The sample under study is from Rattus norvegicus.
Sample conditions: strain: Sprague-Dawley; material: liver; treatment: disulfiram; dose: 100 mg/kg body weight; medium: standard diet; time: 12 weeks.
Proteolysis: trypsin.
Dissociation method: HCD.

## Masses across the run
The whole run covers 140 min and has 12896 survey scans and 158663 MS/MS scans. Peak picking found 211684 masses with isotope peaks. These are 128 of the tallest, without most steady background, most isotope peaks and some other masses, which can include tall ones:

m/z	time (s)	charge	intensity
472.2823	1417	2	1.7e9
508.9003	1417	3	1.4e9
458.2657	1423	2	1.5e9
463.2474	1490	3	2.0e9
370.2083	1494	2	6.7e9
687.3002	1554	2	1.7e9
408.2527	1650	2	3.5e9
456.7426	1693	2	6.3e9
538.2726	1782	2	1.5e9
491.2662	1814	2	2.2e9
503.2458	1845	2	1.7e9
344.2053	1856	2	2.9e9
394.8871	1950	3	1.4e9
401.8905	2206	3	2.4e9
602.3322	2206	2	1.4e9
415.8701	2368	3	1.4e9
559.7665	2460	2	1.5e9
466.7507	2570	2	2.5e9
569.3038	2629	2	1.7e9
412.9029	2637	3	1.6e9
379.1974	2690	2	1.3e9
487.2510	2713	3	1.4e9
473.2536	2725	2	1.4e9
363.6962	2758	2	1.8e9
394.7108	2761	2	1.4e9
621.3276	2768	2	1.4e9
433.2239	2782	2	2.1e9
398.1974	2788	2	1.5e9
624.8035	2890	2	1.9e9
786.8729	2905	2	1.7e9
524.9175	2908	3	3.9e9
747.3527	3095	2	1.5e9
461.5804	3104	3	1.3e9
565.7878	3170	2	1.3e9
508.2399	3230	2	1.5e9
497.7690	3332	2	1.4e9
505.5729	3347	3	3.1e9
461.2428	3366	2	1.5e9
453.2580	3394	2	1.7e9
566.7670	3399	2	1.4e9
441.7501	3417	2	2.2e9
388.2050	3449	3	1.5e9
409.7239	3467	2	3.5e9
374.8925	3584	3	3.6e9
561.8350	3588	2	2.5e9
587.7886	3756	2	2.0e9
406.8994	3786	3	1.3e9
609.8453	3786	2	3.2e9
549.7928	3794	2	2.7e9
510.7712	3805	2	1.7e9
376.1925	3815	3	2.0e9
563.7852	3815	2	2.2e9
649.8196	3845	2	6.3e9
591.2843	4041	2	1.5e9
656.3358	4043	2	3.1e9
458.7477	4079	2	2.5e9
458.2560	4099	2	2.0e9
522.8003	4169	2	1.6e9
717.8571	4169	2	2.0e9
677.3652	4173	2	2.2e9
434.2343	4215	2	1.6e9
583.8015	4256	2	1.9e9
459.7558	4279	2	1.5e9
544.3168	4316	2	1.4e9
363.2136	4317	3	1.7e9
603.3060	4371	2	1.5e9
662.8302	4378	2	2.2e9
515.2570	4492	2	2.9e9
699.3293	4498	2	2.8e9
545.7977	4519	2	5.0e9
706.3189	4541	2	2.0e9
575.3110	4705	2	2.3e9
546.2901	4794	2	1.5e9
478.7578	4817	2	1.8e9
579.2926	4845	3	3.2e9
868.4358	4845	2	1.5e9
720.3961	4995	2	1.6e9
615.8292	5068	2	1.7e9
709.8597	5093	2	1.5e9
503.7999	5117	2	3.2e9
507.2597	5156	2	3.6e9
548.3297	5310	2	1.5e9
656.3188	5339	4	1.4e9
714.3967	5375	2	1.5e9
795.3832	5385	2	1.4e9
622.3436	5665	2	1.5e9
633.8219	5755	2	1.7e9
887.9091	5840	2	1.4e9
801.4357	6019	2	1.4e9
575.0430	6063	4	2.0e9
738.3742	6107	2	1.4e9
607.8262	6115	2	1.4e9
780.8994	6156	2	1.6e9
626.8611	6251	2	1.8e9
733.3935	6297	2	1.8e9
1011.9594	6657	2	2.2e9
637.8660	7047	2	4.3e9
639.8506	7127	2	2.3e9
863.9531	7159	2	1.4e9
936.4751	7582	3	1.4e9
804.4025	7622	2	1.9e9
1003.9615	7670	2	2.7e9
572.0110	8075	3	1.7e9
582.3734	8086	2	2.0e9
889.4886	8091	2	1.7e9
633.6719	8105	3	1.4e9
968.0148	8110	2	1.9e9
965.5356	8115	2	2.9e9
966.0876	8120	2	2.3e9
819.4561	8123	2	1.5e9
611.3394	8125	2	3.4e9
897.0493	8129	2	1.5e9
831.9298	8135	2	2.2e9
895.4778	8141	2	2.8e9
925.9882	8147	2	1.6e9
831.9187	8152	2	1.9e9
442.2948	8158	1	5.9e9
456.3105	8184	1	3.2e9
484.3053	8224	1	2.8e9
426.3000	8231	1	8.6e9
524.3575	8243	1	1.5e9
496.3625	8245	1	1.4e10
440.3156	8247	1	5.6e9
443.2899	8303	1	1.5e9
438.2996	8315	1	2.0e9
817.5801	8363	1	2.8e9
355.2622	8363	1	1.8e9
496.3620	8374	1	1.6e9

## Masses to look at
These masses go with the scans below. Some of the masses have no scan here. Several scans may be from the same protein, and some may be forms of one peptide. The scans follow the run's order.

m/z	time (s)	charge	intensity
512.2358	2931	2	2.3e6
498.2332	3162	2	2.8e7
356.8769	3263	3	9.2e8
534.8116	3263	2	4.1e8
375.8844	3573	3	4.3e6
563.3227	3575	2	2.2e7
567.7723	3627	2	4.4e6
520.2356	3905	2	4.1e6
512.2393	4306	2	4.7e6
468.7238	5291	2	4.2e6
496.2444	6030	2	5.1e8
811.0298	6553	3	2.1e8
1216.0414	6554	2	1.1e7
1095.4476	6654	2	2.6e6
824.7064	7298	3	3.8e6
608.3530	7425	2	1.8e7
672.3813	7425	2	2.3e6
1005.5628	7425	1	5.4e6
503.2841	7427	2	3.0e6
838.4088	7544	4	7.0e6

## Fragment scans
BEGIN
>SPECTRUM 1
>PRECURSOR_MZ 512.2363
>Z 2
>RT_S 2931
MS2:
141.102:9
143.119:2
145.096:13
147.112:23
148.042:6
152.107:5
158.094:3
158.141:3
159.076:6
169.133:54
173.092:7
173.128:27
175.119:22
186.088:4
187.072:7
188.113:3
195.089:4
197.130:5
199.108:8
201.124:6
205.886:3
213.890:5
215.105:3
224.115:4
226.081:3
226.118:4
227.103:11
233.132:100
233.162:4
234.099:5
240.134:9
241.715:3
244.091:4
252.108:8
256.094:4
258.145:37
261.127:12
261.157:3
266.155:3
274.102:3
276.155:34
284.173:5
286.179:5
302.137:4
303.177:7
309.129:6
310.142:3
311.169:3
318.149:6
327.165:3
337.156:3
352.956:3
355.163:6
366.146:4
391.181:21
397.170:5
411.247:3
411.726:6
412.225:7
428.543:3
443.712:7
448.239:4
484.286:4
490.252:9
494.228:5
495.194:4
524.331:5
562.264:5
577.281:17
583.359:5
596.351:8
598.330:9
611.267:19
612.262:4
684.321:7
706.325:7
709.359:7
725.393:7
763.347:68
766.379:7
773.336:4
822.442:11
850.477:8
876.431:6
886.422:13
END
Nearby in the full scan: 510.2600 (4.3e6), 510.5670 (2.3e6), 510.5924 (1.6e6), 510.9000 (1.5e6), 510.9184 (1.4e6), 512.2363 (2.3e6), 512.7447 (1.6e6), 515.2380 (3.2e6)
Peaks accounted for: 233.132 (a2) | 763.347 (y7) | 258.145 (y2-H2O) | 276.155 (y2) | 147.112 (y1) | 391.181 (y3) | 577.281 (y5) | 261.127 (b2) | 490.252 (y4) | 187.072 (int. GE) | 706.325 (y6) | 684.321 (b7-CH4SO) | 318.149 (b3) | 159.076 (int. GE-CO) | 876.431 (y8) | 197.130 (b2-CH4SO) | 302.137 (int. SVD) | 256.094 (int. GES-H2O) | 274.102 (int. GES)
Candidates, best first:
1. M(ox)IGESVDEK (prob. 99%)

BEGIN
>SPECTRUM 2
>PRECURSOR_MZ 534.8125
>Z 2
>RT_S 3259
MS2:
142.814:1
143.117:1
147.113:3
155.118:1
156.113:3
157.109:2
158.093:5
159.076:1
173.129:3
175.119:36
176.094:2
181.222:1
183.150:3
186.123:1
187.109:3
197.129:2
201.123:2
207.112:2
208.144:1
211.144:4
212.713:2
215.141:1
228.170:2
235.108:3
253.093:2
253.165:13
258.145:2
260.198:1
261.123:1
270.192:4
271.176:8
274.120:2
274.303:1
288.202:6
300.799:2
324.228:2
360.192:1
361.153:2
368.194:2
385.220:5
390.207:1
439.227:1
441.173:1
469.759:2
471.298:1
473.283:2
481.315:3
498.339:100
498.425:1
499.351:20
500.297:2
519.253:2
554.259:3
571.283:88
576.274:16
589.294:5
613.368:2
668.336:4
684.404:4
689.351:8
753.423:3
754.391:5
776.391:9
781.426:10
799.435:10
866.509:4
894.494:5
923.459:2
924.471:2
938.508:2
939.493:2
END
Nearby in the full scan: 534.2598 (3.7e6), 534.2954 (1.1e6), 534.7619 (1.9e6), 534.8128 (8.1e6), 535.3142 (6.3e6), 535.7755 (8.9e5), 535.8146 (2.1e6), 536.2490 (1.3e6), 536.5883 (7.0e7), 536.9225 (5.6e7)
Peaks accounted for: 498.339 (y4) | 571.283 (b5) | 175.119 (y1) | 253.165 (b2-NH3) | 781.426 (b7) | 799.435 (y7) | 271.176 (y2-NH3) | 288.202 (y2) | 385.220 (b3) | 158.093 (y1-NH3) | 668.336 (b6) | 270.192 (b2) | 211.144 (int. PI) | 684.404 (y6) | 753.423 (a7) | 481.315 (y4-NH3) | 183.150 (int. PI-CO) | 554.259 (b5-NH3) | 324.228 (int. PIL) | 613.368 (y5) | 157.109 (y1-H2O) | 368.194 (b3-NH3) | 938.508 (y8-NH3) | 469.759 (y8-NH3(2+)) | 439.227 (b4-NH3)
Candidates, best first:
1. LRDADPILR (prob. 99%)
Probable second peptide in the scan: GSFSLGEQSR (2+), giving 390.207 (y3) | 519.253 (y4) | 576.274 (y5) | 776.391 (y7) | 923.459 (y8)

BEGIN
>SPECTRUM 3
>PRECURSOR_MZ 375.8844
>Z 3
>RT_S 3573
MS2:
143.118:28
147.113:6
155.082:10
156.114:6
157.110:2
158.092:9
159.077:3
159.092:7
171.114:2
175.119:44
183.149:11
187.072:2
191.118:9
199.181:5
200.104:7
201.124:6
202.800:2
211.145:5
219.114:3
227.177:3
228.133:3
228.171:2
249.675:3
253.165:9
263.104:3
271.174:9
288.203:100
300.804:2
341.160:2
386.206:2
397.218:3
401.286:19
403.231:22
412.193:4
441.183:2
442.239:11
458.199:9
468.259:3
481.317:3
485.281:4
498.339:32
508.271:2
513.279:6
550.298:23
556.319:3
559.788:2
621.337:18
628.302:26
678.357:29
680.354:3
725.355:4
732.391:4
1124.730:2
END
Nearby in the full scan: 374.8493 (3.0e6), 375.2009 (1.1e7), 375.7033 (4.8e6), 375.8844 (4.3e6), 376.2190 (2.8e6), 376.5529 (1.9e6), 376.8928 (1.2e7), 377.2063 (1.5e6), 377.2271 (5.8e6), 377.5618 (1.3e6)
Relative to scan 2, the neutral mass is about 57.02 Da heavier. The peaks in common include that scan's y1, y2 and y4. Moved by the same mass: that scan's b3 to 442.239, b5 to 628.302, b6 to 725.355.
Peaks accounted for: 288.203 (y2) | 175.119 (y1) | 498.339 (y4) | 143.118 (a1) | 628.302 (b5) | 401.286 (y3) | 442.239 (b3) | 183.149 (int. PI-CO) | 458.199 (int. RDAD) | 271.174 (y2-NH3) | 158.092 (y1-NH3) | 513.279 (b4) | 199.181 (int. IL-CO) | 211.145 (int. PI) | 485.281 (a4) | 725.355 (b6) | 249.675 (y4(2+)) | 159.077 (int. DA-CO) | 481.317 (y4-NH3) | 227.177 (int. IL) | 171.114 (b1) | 157.110 (y1-H2O) | 187.072 (int. DA)
Candidates, best first:
1. (cam)-LRDADPILR (prob. 75%)
2. LRD(cam)ADPILR (prob. 15%)
These differ only in where the modification sits.

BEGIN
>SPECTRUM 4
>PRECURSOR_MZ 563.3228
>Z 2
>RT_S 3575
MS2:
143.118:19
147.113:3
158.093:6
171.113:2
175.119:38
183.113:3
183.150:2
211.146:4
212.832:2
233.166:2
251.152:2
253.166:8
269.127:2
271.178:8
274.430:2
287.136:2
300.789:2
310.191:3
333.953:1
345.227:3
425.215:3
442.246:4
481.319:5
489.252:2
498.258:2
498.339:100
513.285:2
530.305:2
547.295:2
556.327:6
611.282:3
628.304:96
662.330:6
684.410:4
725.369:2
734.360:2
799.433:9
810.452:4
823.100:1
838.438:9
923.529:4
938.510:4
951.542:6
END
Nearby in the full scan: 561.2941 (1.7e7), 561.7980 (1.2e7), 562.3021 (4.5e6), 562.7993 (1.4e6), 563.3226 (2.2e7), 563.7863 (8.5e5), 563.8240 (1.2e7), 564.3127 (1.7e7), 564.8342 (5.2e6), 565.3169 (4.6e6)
Relative to scan 2, this peptide measures about 57.02 Da heavier. The peaks in common include that scan's y1, y4, y6 and y7. Shifted by that mass: scan 2's b3 to 442.246, b5 to 628.304, b6 to 725.369, b7 to 838.438.
Peaks accounted for: 498.339 (y4) | 628.304 (b5) | 175.119 (y1) | 143.118 (a1) | 799.433 (y7) | 838.438 (b7) | 271.178 (y2-NH3) | 158.093 (y1-NH3) | 951.542 (b8) | 481.319 (y4-NH3) | 442.246 (b3) | 923.529 (a8) | 684.410 (y6) | 810.452 (a7) | 938.510 (y8-NH3) | 211.146 (int. PI) | 310.191 (b2-NH3) | 611.282 (b5-NH3) | 425.215 (b3-NH3) | 183.150 (int. PI-CO) | 725.369 (b6) | 513.285 (b4) | 171.113 (b1)
Candidates, best first:
1. (cam)-LRDADPILR (prob. 85%)

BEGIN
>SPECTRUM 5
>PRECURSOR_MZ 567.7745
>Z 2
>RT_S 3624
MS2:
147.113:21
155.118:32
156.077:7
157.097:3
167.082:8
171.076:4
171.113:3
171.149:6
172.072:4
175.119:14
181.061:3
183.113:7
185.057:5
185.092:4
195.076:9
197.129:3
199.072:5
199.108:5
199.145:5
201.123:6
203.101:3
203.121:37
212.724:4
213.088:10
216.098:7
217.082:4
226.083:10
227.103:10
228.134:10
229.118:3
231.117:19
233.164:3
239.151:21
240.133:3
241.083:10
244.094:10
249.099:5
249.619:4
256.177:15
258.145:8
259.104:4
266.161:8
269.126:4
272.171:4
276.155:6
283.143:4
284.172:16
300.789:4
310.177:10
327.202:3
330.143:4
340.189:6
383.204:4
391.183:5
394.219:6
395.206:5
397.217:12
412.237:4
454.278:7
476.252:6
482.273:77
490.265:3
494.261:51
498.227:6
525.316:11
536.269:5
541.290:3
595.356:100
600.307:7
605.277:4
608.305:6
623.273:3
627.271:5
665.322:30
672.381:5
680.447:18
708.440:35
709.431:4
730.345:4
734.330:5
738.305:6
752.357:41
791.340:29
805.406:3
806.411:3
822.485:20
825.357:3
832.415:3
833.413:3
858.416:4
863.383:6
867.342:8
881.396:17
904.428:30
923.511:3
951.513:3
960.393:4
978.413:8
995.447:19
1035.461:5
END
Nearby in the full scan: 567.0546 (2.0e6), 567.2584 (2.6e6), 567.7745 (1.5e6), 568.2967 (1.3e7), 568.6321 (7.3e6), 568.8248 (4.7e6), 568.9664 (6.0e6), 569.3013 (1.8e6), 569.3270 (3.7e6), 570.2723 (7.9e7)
Against scan 1, this peptide measures about 111.08 Da heavier. The peaks in common include scan 1's y1, y2 and y3.
Peaks accounted for: 203.121 (a2) | 904.428 (y8) | 791.340 (y7) | 147.113 (y1) | 231.117 (b2) | 258.145 (y2-H2O) | 276.155 (y2) | 391.183 (y3) | 734.330 (y6) | 1035.461 (y9) | 627.271 (b6-H2O) | 605.277 (y5)
Candidates, best first:
1. VMIGES(fo)VDEK (prob. 90%)

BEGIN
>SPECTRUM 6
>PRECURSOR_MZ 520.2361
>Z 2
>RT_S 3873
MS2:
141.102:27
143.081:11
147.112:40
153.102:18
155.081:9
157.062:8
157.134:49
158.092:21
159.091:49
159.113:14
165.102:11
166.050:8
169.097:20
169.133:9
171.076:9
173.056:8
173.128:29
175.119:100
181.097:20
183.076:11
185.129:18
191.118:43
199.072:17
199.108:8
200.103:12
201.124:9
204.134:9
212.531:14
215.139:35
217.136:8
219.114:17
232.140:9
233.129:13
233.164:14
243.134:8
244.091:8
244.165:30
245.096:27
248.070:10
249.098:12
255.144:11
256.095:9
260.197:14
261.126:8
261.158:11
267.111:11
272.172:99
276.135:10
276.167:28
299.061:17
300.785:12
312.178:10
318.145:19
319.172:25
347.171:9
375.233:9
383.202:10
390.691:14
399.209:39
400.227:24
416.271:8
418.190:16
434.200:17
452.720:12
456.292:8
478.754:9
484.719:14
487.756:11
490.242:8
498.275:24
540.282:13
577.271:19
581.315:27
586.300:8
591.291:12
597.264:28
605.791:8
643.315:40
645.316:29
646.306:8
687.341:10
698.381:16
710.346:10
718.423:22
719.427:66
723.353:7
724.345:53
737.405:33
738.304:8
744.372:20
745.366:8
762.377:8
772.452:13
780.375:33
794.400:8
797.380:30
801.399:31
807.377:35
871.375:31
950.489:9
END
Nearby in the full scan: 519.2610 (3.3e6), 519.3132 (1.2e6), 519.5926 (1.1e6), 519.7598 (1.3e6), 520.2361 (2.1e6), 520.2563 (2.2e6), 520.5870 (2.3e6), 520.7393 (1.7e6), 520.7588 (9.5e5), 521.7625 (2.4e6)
Peaks accounted for: 175.119 (y1) | 272.172 (y2) | 724.345 (y5) | 159.091 (imm(W)) | 807.377 (y6-CH4SO) | 871.375 (y6) | 141.102 (a2) | 158.092 (y1-NH3) | 169.097 (b2) | 577.271 (y4) | 484.719 (y7(2+)) | 452.720 (y7-CH4SO(2+)) | 255.144 (y2-NH3) | 490.242 (y3)
Candidates, best first:
1. APM(ox)FSW(diox)PR (prob. 90%)

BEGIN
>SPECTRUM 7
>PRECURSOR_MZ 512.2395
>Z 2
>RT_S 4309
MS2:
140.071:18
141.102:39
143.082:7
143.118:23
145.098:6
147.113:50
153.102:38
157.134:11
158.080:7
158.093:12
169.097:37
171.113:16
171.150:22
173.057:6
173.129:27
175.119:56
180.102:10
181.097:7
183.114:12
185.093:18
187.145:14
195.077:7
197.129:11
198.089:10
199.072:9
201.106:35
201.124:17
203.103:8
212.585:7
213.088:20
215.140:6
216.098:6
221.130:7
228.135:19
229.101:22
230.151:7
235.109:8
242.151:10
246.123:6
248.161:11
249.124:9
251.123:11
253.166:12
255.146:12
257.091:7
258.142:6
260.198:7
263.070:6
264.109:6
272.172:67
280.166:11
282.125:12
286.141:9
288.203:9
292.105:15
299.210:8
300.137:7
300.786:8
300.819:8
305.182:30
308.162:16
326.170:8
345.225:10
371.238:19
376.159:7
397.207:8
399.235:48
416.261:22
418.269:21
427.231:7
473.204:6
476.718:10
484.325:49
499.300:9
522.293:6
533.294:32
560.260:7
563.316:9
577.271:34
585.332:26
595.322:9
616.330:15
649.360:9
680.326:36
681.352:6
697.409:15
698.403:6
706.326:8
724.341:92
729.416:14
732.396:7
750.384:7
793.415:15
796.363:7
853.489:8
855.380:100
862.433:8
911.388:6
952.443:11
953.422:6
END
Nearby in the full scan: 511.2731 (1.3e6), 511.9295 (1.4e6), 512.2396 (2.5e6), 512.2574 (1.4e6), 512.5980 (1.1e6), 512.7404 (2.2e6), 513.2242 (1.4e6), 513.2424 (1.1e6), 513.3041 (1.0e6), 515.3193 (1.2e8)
Compared with scan 6, this peptide measures about 15.99 Da lighter. Shared peaks include that scan's b2, y1, y2, y4 and y5. Moved by the same mass, divided by the ion's charge: scan 6's y6 to 855.380, y7(2+) to 476.718.
Peaks accounted for: 855.380 (y6) | 724.341 (y5) | 272.172 (y2) | 175.119 (y1) | 141.102 (a2) | 169.097 (b2) | 577.271 (y4) | 158.093 (y1-NH3) | 255.146 (y2-NH3) | 282.125 (b3-H2O) | 952.443 (y7) | 476.718 (y7(2+)) | 706.326 (y5-H2O) | 300.137 (b3)
Candidates, best first:
1. APMFSW(diox)PR (prob. 90%)

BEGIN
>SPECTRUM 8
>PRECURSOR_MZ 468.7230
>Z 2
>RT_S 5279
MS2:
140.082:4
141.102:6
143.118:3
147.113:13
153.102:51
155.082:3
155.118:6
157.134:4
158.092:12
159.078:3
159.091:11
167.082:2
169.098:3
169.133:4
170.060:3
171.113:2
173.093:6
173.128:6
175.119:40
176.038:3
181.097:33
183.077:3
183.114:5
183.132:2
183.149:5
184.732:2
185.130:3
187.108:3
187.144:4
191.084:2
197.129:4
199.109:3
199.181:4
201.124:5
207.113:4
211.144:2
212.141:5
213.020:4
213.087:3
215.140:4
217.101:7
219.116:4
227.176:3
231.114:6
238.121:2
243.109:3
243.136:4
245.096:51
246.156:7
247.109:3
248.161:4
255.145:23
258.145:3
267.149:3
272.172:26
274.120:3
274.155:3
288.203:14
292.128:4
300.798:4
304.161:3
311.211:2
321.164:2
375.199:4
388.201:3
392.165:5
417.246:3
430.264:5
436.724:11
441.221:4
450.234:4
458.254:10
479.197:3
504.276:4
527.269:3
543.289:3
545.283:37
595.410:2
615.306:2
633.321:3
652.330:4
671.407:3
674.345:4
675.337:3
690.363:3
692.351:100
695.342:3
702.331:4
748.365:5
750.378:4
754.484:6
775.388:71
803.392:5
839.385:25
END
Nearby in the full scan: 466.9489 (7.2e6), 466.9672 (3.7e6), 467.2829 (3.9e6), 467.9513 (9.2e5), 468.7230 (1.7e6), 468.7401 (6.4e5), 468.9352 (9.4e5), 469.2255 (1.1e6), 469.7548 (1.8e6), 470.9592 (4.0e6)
Peaks accounted for: 692.351 (y5) | 775.388 (y6-CH4SO) | 245.096 (b2) | 175.119 (y1) | 545.283 (y4) | 181.097 (b2-CH4SO) | 272.172 (y2) | 839.385 (y6) | 255.145 (y2-NH3) | 158.092 (y1-NH3) | 436.724 (precursor-CH4SO(2+)) | 159.091 (imm(W)) | 458.254 (y3) | 217.101 (a2) | 392.165 (b3) | 441.221 (y3-NH3) | 674.345 (y5-H2O) | 527.269 (y4-H2O) | 479.197 (b4) | 274.120 (int. SW)
Candidates, best first:
1. PM(ox)FSWPR (prob. 99%)

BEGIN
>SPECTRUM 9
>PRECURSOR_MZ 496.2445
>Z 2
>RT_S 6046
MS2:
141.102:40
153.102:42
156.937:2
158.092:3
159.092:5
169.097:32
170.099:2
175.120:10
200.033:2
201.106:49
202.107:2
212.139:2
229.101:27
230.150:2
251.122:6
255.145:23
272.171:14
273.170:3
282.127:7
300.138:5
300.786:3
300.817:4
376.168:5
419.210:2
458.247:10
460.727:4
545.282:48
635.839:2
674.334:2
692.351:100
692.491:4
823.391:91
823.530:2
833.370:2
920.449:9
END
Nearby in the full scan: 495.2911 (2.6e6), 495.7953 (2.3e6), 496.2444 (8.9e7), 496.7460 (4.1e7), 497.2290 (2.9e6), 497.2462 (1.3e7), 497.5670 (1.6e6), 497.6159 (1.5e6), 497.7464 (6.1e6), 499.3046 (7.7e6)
Compared with scan 7, the neutral mass is about 31.99 Da lighter. Recurring here: scan 7's b2, b3, y1 and y2. Moved by the same mass, divided by the ion's charge: scan 7's y4 to 545.282, y5 to 692.351, y6 to 823.391, y7 to 920.449, y7(2+) to 460.727.
Peaks accounted for: 692.351 (y5) | 823.391 (y6) | 201.106 (int. PM-CO) | 545.282 (y4) | 141.102 (a2) | 169.097 (b2) | 229.101 (int. PM) | 255.145 (y2-NH3) | 272.171 (y2) | 458.247 (y3) | 175.120 (y1) | 920.449 (y7) | 282.127 (b3-H2O) | 300.138 (b3) | 376.168 (int. PMF) | 159.092 (imm(W)) | 460.727 (y7(2+)) | 158.092 (y1-NH3) | 674.334 (y5-H2O) | 202.107 (int. PM-CO M+1) | 170.099 (b2 M+1)
Candidates, best first:
1. APMFSWPR (prob. 99%)

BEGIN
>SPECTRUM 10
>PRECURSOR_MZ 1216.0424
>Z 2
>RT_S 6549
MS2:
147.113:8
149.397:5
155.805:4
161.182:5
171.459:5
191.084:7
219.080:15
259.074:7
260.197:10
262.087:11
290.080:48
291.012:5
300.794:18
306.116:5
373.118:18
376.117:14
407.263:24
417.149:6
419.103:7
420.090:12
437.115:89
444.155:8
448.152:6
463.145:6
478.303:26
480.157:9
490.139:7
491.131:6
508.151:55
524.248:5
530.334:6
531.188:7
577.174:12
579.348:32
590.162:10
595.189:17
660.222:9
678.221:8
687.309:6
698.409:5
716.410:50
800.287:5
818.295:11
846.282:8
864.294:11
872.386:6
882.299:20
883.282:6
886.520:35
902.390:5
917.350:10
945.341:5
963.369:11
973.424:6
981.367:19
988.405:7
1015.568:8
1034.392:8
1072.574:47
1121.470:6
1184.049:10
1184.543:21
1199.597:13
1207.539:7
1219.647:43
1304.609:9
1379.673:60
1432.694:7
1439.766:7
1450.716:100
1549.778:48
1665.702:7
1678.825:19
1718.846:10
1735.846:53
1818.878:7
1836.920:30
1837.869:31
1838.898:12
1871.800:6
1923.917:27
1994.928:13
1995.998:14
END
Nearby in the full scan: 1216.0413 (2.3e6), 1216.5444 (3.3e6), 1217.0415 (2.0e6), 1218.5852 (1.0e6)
Peaks accounted for: 1450.716 (y13) | 437.115 (b3) | 1379.673 (y12) | 508.151 (b4) | 1735.846 (y16) | 716.410 (y6) | 290.080 (b2) | 1549.778 (y14) | 1072.574 (y10) | 1219.647 (y11) | 886.520 (y8) | 579.348 (y5) | 1836.920 (y17) | 1923.917 (y18) | 478.303 (y4) | 407.263 (y3) | 882.299 (b8) | 981.367 (b9) | 1678.825 (y15) | 373.118 (b3-CH4SO) | 595.189 (b5) | 219.080 (int. M(ox)A) | 1994.928 (y19) | 577.174 (b5-H2O) | 818.295 (b8-CH4SO) | 262.087 (a2) | 864.294 (b8-H2O) | 963.369 (b9-H2O) | 260.197 (y2) | 1718.846 (y16-NH3) | 480.157 (a4) | 1034.392 (b10-H2O) | 1015.568 (y9) | 147.113 (y1) | 444.155 (b4-CH4SO) | 678.221 (b6-H2O) | 988.405 (b10-CH4SO) | 1432.694 (y13-H2O) | 531.188 (b5-CH4SO) | 1818.878 (y17-H2O) | 419.103 (b3-H2O) | 1207.539 (precursor-NH3(2+)) | 490.139 (b4-H2O) | 191.084 (int. M(ox)A-CO) | 698.409 (y6-H2O)
Candidates, best first:
1. C(cam)EM(ox)ASTGEVAC(cam)FGEGIHTAFLK (prob. 99%)

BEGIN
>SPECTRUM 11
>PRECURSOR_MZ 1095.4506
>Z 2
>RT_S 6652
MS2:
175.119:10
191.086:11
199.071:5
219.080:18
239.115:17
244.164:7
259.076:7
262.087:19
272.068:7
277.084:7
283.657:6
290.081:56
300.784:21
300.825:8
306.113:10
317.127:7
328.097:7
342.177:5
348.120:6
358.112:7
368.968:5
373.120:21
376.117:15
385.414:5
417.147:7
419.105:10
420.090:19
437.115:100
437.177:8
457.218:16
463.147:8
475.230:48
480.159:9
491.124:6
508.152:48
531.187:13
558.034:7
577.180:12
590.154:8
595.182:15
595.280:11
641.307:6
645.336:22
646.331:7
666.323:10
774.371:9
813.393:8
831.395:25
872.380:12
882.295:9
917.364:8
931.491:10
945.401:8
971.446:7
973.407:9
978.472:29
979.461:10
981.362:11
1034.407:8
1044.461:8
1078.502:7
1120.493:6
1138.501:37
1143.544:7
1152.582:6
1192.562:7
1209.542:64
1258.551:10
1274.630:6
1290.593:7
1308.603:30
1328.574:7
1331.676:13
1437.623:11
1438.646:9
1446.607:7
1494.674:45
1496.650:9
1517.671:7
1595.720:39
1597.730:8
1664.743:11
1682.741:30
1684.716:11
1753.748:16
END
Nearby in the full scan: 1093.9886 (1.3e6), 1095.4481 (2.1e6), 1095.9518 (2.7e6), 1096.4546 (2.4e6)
Relative to scan 10, this peptide measures about 241.18 Da lighter. The peaks in common include that scan's b2, b3, b4, b5, b8 and b9. Shifted by that mass: that scan's y6 to 475.230 (y4 here), y8 to 645.336 (y6 here), y9 to 774.371 (y7 here), y10 to 831.395 (y8 here), y11 to 978.472 (y9 here).
Peaks accounted for: 437.115 (b3) | 1209.542 (y11) | 290.081 (b2) | 508.152 (b4) | 475.230 (y4) | 1494.674 (y14) | 1595.720 (y15) | 1138.501 (y10) | 1682.741 (y16) | 1308.603 (y12) | 978.472 (y9) | 831.395 (y8) | 645.336 (y6) | 373.120 (b3-CH4SO) | 262.087 (a2) | 219.080 (int. M(ox)A) | 239.115 (int. HT) | 457.218 (y4-H2O) | 595.182 (b5) | 531.187 (b5-CH4SO) | 577.180 (b5-H2O) | 1664.743 (y16-H2O) | 191.086 (int. M(ox)A-CO) | 1437.623 (y13) | 981.362 (b9) | 419.105 (b3-H2O) | 306.113 (int. M(ox)AS) | 882.295 (b8) | 480.159 (a4) | 774.371 (y7) | 1034.407 (b10-H2O) | 813.393 (y8-H2O) | 917.364 (b9-CH4SO) | 1290.593 (y12-H2O) | 277.084 (int. EM(ox)) | 272.068 (b2-H2O) | 259.076 (int. EM(ox)-H2O) | 1120.493 (y10-H2O) | 348.120 (int. EM(ox)A)
Candidates, best first:
1. C(cam)EM(ox)ASTGEVAC(cam)FGEGIHTAF (prob. 99%)

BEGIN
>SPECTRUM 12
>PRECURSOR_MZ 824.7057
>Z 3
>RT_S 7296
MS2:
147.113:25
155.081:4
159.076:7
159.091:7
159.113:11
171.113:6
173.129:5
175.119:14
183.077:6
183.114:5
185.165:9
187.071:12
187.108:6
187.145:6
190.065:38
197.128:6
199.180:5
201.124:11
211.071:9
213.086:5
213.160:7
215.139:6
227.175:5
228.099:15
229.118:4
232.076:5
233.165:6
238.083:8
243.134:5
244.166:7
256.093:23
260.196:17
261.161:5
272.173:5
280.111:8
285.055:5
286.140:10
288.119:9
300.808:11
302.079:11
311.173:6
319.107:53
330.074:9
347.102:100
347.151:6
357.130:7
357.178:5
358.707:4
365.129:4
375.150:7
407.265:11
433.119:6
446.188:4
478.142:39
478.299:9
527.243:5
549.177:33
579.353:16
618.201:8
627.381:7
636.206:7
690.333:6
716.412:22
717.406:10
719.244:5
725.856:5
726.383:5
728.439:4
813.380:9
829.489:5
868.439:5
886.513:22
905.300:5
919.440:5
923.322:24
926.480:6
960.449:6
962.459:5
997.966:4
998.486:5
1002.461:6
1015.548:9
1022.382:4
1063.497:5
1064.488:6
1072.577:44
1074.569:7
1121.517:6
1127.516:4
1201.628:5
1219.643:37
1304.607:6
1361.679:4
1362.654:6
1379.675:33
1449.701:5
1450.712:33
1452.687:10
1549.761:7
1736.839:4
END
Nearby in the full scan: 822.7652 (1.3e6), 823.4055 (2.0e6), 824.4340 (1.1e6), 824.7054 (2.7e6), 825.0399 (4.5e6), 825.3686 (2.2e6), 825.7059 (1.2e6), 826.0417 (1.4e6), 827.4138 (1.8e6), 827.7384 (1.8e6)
Compared with scan 10, this peptide measures about 41.03 Da heavier. Shared peaks include that scan's y6, y8, y9, y10, y11, y12, y13 and y14. Shifted by that mass: scan 10's b3 to 478.142, b4 to 549.177, b5 to 636.206, b8 to 923.322, b9 to 1022.382.
Peaks accounted for: 347.102 (b2) | 319.107 (a2) | 1072.577 (y10) | 478.142 (b3) | 190.065 (a1) | 1219.643 (y11) | 1450.712 (y13) | 1379.675 (y12) | 549.177 (b4) | 147.113 (y1) | 923.322 (b8) | 886.513 (y8) | 716.412 (y6) | 260.196 (y2) | 579.353 (y5) | 187.071 (int. GE) | 407.265 (y3) | 201.124 (int. EV-CO) | 286.140 (int. GEV) | 288.119 (int. TGE) | 478.299 (y4) | 1015.548 (y9) | 618.201 (b5-H2O) | 636.206 (b5) | 1549.761 (y14) | 159.076 (int. AS) | 375.150 (int. STGE) | 233.165 (int. FL-CO) | 1362.654 (y12-NH3) | 690.333 (y12(2+)) | 171.113 (int. VA) | 719.244 (b6-H2O) | 232.076 (int. AC(cam)) | 1063.497 (y20(2+)) | 962.459 (y18(2+)) | 1201.628 (y11-H2O) | 905.300 (b8-H2O) | 868.439 (y16(2+)) | 261.161 (int. FL) | 829.489 (y7) | 725.856 (y13(2+)) | 357.178 (int. GEVA) | 1361.679 (y12-H2O) | 365.129 (int. C(cam)FG) | 358.707 (y6(2+)) | 229.118 (int. EV) | 1022.382 (b9) | 997.966 (y19(2+))
Candidates, best first:
1. (cam)-C(cam)EMASTGEVAC(cam)FGEGIHTAFLK (prob. 85%)
2. C(cam)E(cam)MASTGEVAC(cam)FGEGIHTAFLK (prob. 5%)
These differ only in where the modification sits.

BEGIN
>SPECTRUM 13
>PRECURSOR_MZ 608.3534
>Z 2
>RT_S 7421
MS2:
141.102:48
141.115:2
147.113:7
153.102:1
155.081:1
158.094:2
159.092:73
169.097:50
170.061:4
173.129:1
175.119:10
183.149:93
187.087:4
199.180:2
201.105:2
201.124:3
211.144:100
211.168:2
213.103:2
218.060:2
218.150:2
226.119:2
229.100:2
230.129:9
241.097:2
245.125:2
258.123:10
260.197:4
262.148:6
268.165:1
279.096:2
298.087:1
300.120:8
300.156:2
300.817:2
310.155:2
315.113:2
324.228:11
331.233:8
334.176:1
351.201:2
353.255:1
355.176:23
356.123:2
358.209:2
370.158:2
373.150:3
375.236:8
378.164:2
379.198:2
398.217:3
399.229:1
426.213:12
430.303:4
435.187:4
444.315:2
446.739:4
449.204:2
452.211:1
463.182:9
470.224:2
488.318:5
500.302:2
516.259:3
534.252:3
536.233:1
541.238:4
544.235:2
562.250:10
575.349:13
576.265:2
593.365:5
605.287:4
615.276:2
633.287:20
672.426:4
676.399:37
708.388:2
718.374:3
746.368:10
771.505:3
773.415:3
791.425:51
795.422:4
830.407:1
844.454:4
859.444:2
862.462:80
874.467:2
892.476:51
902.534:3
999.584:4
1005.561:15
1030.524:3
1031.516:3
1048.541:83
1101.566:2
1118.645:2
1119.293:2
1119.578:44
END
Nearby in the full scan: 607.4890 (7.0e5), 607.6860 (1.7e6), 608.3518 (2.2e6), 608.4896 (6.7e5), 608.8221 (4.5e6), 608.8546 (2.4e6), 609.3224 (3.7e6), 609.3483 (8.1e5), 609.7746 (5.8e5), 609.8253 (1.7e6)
Peaks accounted for: 211.144 (b2) | 183.149 (a2) | 892.476 (y8) | 633.287 (int. PSDYVA) | 1005.561 (y9) | 324.228 (b3) | 562.250 (int. PSDYV) | 463.182 (int. PSDY) | 300.120 (int. PSD) | 331.233 (y3) | 147.113 (y1) | 593.365 (y5) | 795.422 (y7) | 260.197 (y2) | 446.739 (y8(2+)) | 430.303 (y4) | 398.217 (y7(2+)) | 1118.645 (y10) | 449.204 (int. DYVA) | 874.467 (y8-H2O) | 708.388 (y6) | 378.164 (int. DYV) | 334.176 (int. YVA)
Candidates, best first:
1. PIIPSDYVAIK (prob. 99%)

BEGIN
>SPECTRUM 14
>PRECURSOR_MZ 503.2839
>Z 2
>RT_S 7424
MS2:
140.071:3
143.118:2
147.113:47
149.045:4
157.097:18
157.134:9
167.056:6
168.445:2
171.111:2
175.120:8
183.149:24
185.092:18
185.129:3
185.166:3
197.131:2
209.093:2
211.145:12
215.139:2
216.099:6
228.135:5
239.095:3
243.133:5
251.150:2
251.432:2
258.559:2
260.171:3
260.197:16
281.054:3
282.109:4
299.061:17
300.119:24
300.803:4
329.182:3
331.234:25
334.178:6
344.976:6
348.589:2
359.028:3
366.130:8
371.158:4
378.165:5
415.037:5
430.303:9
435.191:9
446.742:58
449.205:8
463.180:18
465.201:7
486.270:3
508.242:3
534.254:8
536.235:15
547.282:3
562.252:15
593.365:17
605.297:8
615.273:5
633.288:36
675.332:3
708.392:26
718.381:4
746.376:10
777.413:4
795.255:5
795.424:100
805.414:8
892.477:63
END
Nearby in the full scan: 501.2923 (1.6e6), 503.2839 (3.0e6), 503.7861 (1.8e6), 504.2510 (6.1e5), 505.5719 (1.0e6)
Compared with scan 13, the neutral mass is about 210.14 Da lighter. The two peak together, so the shorter may have broken off the longer in the ion source. Shared peaks include scan 13's y2, y3, y4, y5, y6, y7, y8 and y8(2+).
Peaks accounted for: 795.424 (y7) | 892.477 (y8) | 446.742 (y8(2+)) | 147.113 (y1) | 633.288 (int. PSDYVA) | 708.392 (y6) | 331.234 (y3) | 183.149 (a2) | 300.119 (int. PSD) | 185.092 (int. PS) | 463.180 (int. PSDY) | 157.097 (int. PS-CO) | 593.365 (y5) | 260.197 (y2) | 562.252 (int. PSDYV) | 211.145 (b2) | 746.376 (b7) | 430.303 (y4) | 157.134 (int. AI-CO) | 366.130 (int. SDY) | 449.205 (int. DYVA) | 465.201 (int. SDYV) | 334.178 (int. YVA) | 378.165 (int. DYV) | 718.381 (a7) | 777.413 (y7-H2O) | 282.109 (int. PSD-H2O) | 185.129 (int. AI) | 675.332 (b6) | 171.111 (int. VA) | 143.118 (int. VA-CO)
Candidates, best first:
1. IPSDYVAIK (prob. 99%)

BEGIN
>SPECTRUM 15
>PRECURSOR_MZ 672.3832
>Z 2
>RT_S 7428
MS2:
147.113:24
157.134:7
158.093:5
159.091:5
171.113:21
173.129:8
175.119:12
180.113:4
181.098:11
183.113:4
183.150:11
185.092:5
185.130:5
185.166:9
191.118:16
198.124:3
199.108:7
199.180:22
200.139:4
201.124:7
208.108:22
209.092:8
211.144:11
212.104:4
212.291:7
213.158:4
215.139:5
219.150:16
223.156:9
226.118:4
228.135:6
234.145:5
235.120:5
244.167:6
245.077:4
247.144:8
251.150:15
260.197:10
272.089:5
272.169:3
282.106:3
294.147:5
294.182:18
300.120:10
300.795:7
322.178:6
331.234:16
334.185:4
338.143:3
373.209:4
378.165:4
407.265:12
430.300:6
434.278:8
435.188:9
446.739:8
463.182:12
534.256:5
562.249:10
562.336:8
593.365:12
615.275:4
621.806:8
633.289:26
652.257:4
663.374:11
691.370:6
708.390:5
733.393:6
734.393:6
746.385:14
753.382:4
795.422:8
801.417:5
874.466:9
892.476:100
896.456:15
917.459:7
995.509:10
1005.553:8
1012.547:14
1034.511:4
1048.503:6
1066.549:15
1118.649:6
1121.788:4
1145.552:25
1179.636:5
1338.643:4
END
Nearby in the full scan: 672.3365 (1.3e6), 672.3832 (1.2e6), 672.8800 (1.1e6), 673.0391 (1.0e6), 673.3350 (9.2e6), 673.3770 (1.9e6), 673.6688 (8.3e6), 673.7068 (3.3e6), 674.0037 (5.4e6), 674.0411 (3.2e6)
Relative to scan 13, this peptide measures about 128.06 Da heavier. The two peak together, so the shorter may have broken off the longer in the ion source. The peaks in common include that scan's y4, y5, y6, y7, y8, y8(2+), y9 and y10.
Peaks accounted for: 892.476 (y8) | 633.289 (int. PSDYVA) | 147.113 (y1) | 208.108 (b2-H2O) | 331.234 (y3) | 896.456 (b8-H2O) | 1066.549 (b10-H2O) | 463.182 (int. PSDY) | 593.365 (y5) | 663.374 (precursor-H2O(2+)) | 260.197 (y2) | 300.120 (int. PSD) | 562.249 (int. PSDYV) | 995.509 (b9-H2O) | 874.466 (y8-H2O) | 1005.553 (y9) | 434.278 (b4-H2O) | 446.739 (y8(2+)) | 209.092 (b2-NH3) | 795.422 (y7) | 322.178 (b3-NH3) | 691.370 (y6-NH3) | 430.300 (y4) | 1118.649 (y10) | 733.393 (b7-H2O) | 708.390 (y6) | 1179.636 (b11-H2O) | 378.165 (int. DYV) | 226.118 (b2) | 198.124 (a2) | 282.106 (int. PSD-H2O)
Candidates, best first:
1. QPIIPSDYVAIK (prob. 99%)

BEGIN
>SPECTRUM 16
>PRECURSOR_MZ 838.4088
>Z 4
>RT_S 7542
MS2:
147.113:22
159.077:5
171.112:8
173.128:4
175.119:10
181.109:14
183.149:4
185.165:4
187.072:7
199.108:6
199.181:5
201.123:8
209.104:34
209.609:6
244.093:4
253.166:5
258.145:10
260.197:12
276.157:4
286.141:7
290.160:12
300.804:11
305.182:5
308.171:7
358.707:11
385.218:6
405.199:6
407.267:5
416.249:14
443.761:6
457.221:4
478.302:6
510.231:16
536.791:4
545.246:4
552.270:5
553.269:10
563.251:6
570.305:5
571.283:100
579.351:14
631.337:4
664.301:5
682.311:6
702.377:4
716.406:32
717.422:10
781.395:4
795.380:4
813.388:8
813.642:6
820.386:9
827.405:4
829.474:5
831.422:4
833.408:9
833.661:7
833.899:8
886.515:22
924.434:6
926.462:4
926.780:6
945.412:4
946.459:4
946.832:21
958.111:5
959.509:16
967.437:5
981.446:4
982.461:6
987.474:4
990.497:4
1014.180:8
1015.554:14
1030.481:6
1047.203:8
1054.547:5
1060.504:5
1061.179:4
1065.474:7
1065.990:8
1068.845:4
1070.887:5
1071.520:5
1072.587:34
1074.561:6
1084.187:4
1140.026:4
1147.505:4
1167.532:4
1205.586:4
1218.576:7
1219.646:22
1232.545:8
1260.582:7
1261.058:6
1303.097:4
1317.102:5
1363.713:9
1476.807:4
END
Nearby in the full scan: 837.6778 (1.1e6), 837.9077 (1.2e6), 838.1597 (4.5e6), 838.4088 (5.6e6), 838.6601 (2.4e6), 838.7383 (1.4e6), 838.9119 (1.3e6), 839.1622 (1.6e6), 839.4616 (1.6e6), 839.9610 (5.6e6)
Against scan 12, the neutral mass is about 878.51 Da heavier. Recurring here: scan 12's y4, y5, y6, y6(2+), y8, y9, y10 and y11.
Peaks accounted for: 571.283 (b5) | 1072.587 (y10) | 716.406 (y6) | 147.113 (y1) | 1219.646 (y11) | 886.515 (y8) | 579.351 (y5) | 1015.554 (y9) | 260.197 (y2) | 358.707 (y6(2+)) | 553.269 (b5-H2O) | 286.141 (b5(2+)) | 308.171 (int. GIH) | 443.761 (y8(2+)) | 478.302 (y4) | 385.218 (b3) | 407.267 (y3) | 253.166 (b2-NH3) | 536.791 (y10(2+)) | 244.093 (int. GEG) | 1140.026 (b21(2+)) | 457.221 (int. HTAF) | 1068.845 (b30(3+))
Candidates, best first:
1. LRDADPILRCEMASTGEVACFGEGIHTAFLK (prob. 90%)

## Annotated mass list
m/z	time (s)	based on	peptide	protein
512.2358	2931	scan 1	M(ox)IGESVDEK	Cps1
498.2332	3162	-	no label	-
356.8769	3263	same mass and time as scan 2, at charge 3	LRDADPILR	Cps1
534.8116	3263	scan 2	LRDADPILR	Cps1
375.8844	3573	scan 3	(cam)-LRDADPILR (site uncertain)	Cps1
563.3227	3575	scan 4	(cam)-LRDADPILR	Cps1
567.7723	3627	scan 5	VMIGES(fo)VDEK	Cps1
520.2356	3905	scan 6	APM(ox)FSW(diox)PR	Cps1
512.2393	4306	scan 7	APMFSW(diox)PR	Cps1
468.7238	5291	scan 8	PM(ox)FSWPR	Cps1
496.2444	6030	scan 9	APMFSWPR	Cps1
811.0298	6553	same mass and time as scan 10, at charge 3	C(cam)EM(ox)ASTGEVAC(cam)FGEGIHTAFLK	Cps1
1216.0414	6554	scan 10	C(cam)EM(ox)ASTGEVAC(cam)FGEGIHTAFLK	Cps1
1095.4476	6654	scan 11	C(cam)EM(ox)ASTGEVAC(cam)FGEGIHTAF	Cps1
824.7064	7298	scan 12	(cam)-C(cam)EMASTGEVAC(cam)FGEGIHTAFLK (site uncertain)	Cps1
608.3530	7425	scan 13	PIIPSDYVAIK	Cps1
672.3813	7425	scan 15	QPIIPSDYVAIK	Cps1
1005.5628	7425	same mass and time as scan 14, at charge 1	IPSDYVAIK	Cps1
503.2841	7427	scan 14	IPSDYVAIK	Cps1
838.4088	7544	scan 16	LRDADPILRCEMASTGEVACFGEGIHTAFLK	Cps1

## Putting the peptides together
- Scans 1, 2, 3, 4, 5, 6, 7, 8, 9, 10, 11, 12, 13, 14, 15 and 16: 11 peptides of Carbamoyl-phosphate synthase [ammonia], mitochondrial (Cps1, P07756). These scans cover residues 1282-1291 and 1298-1348 of its 1500 residues.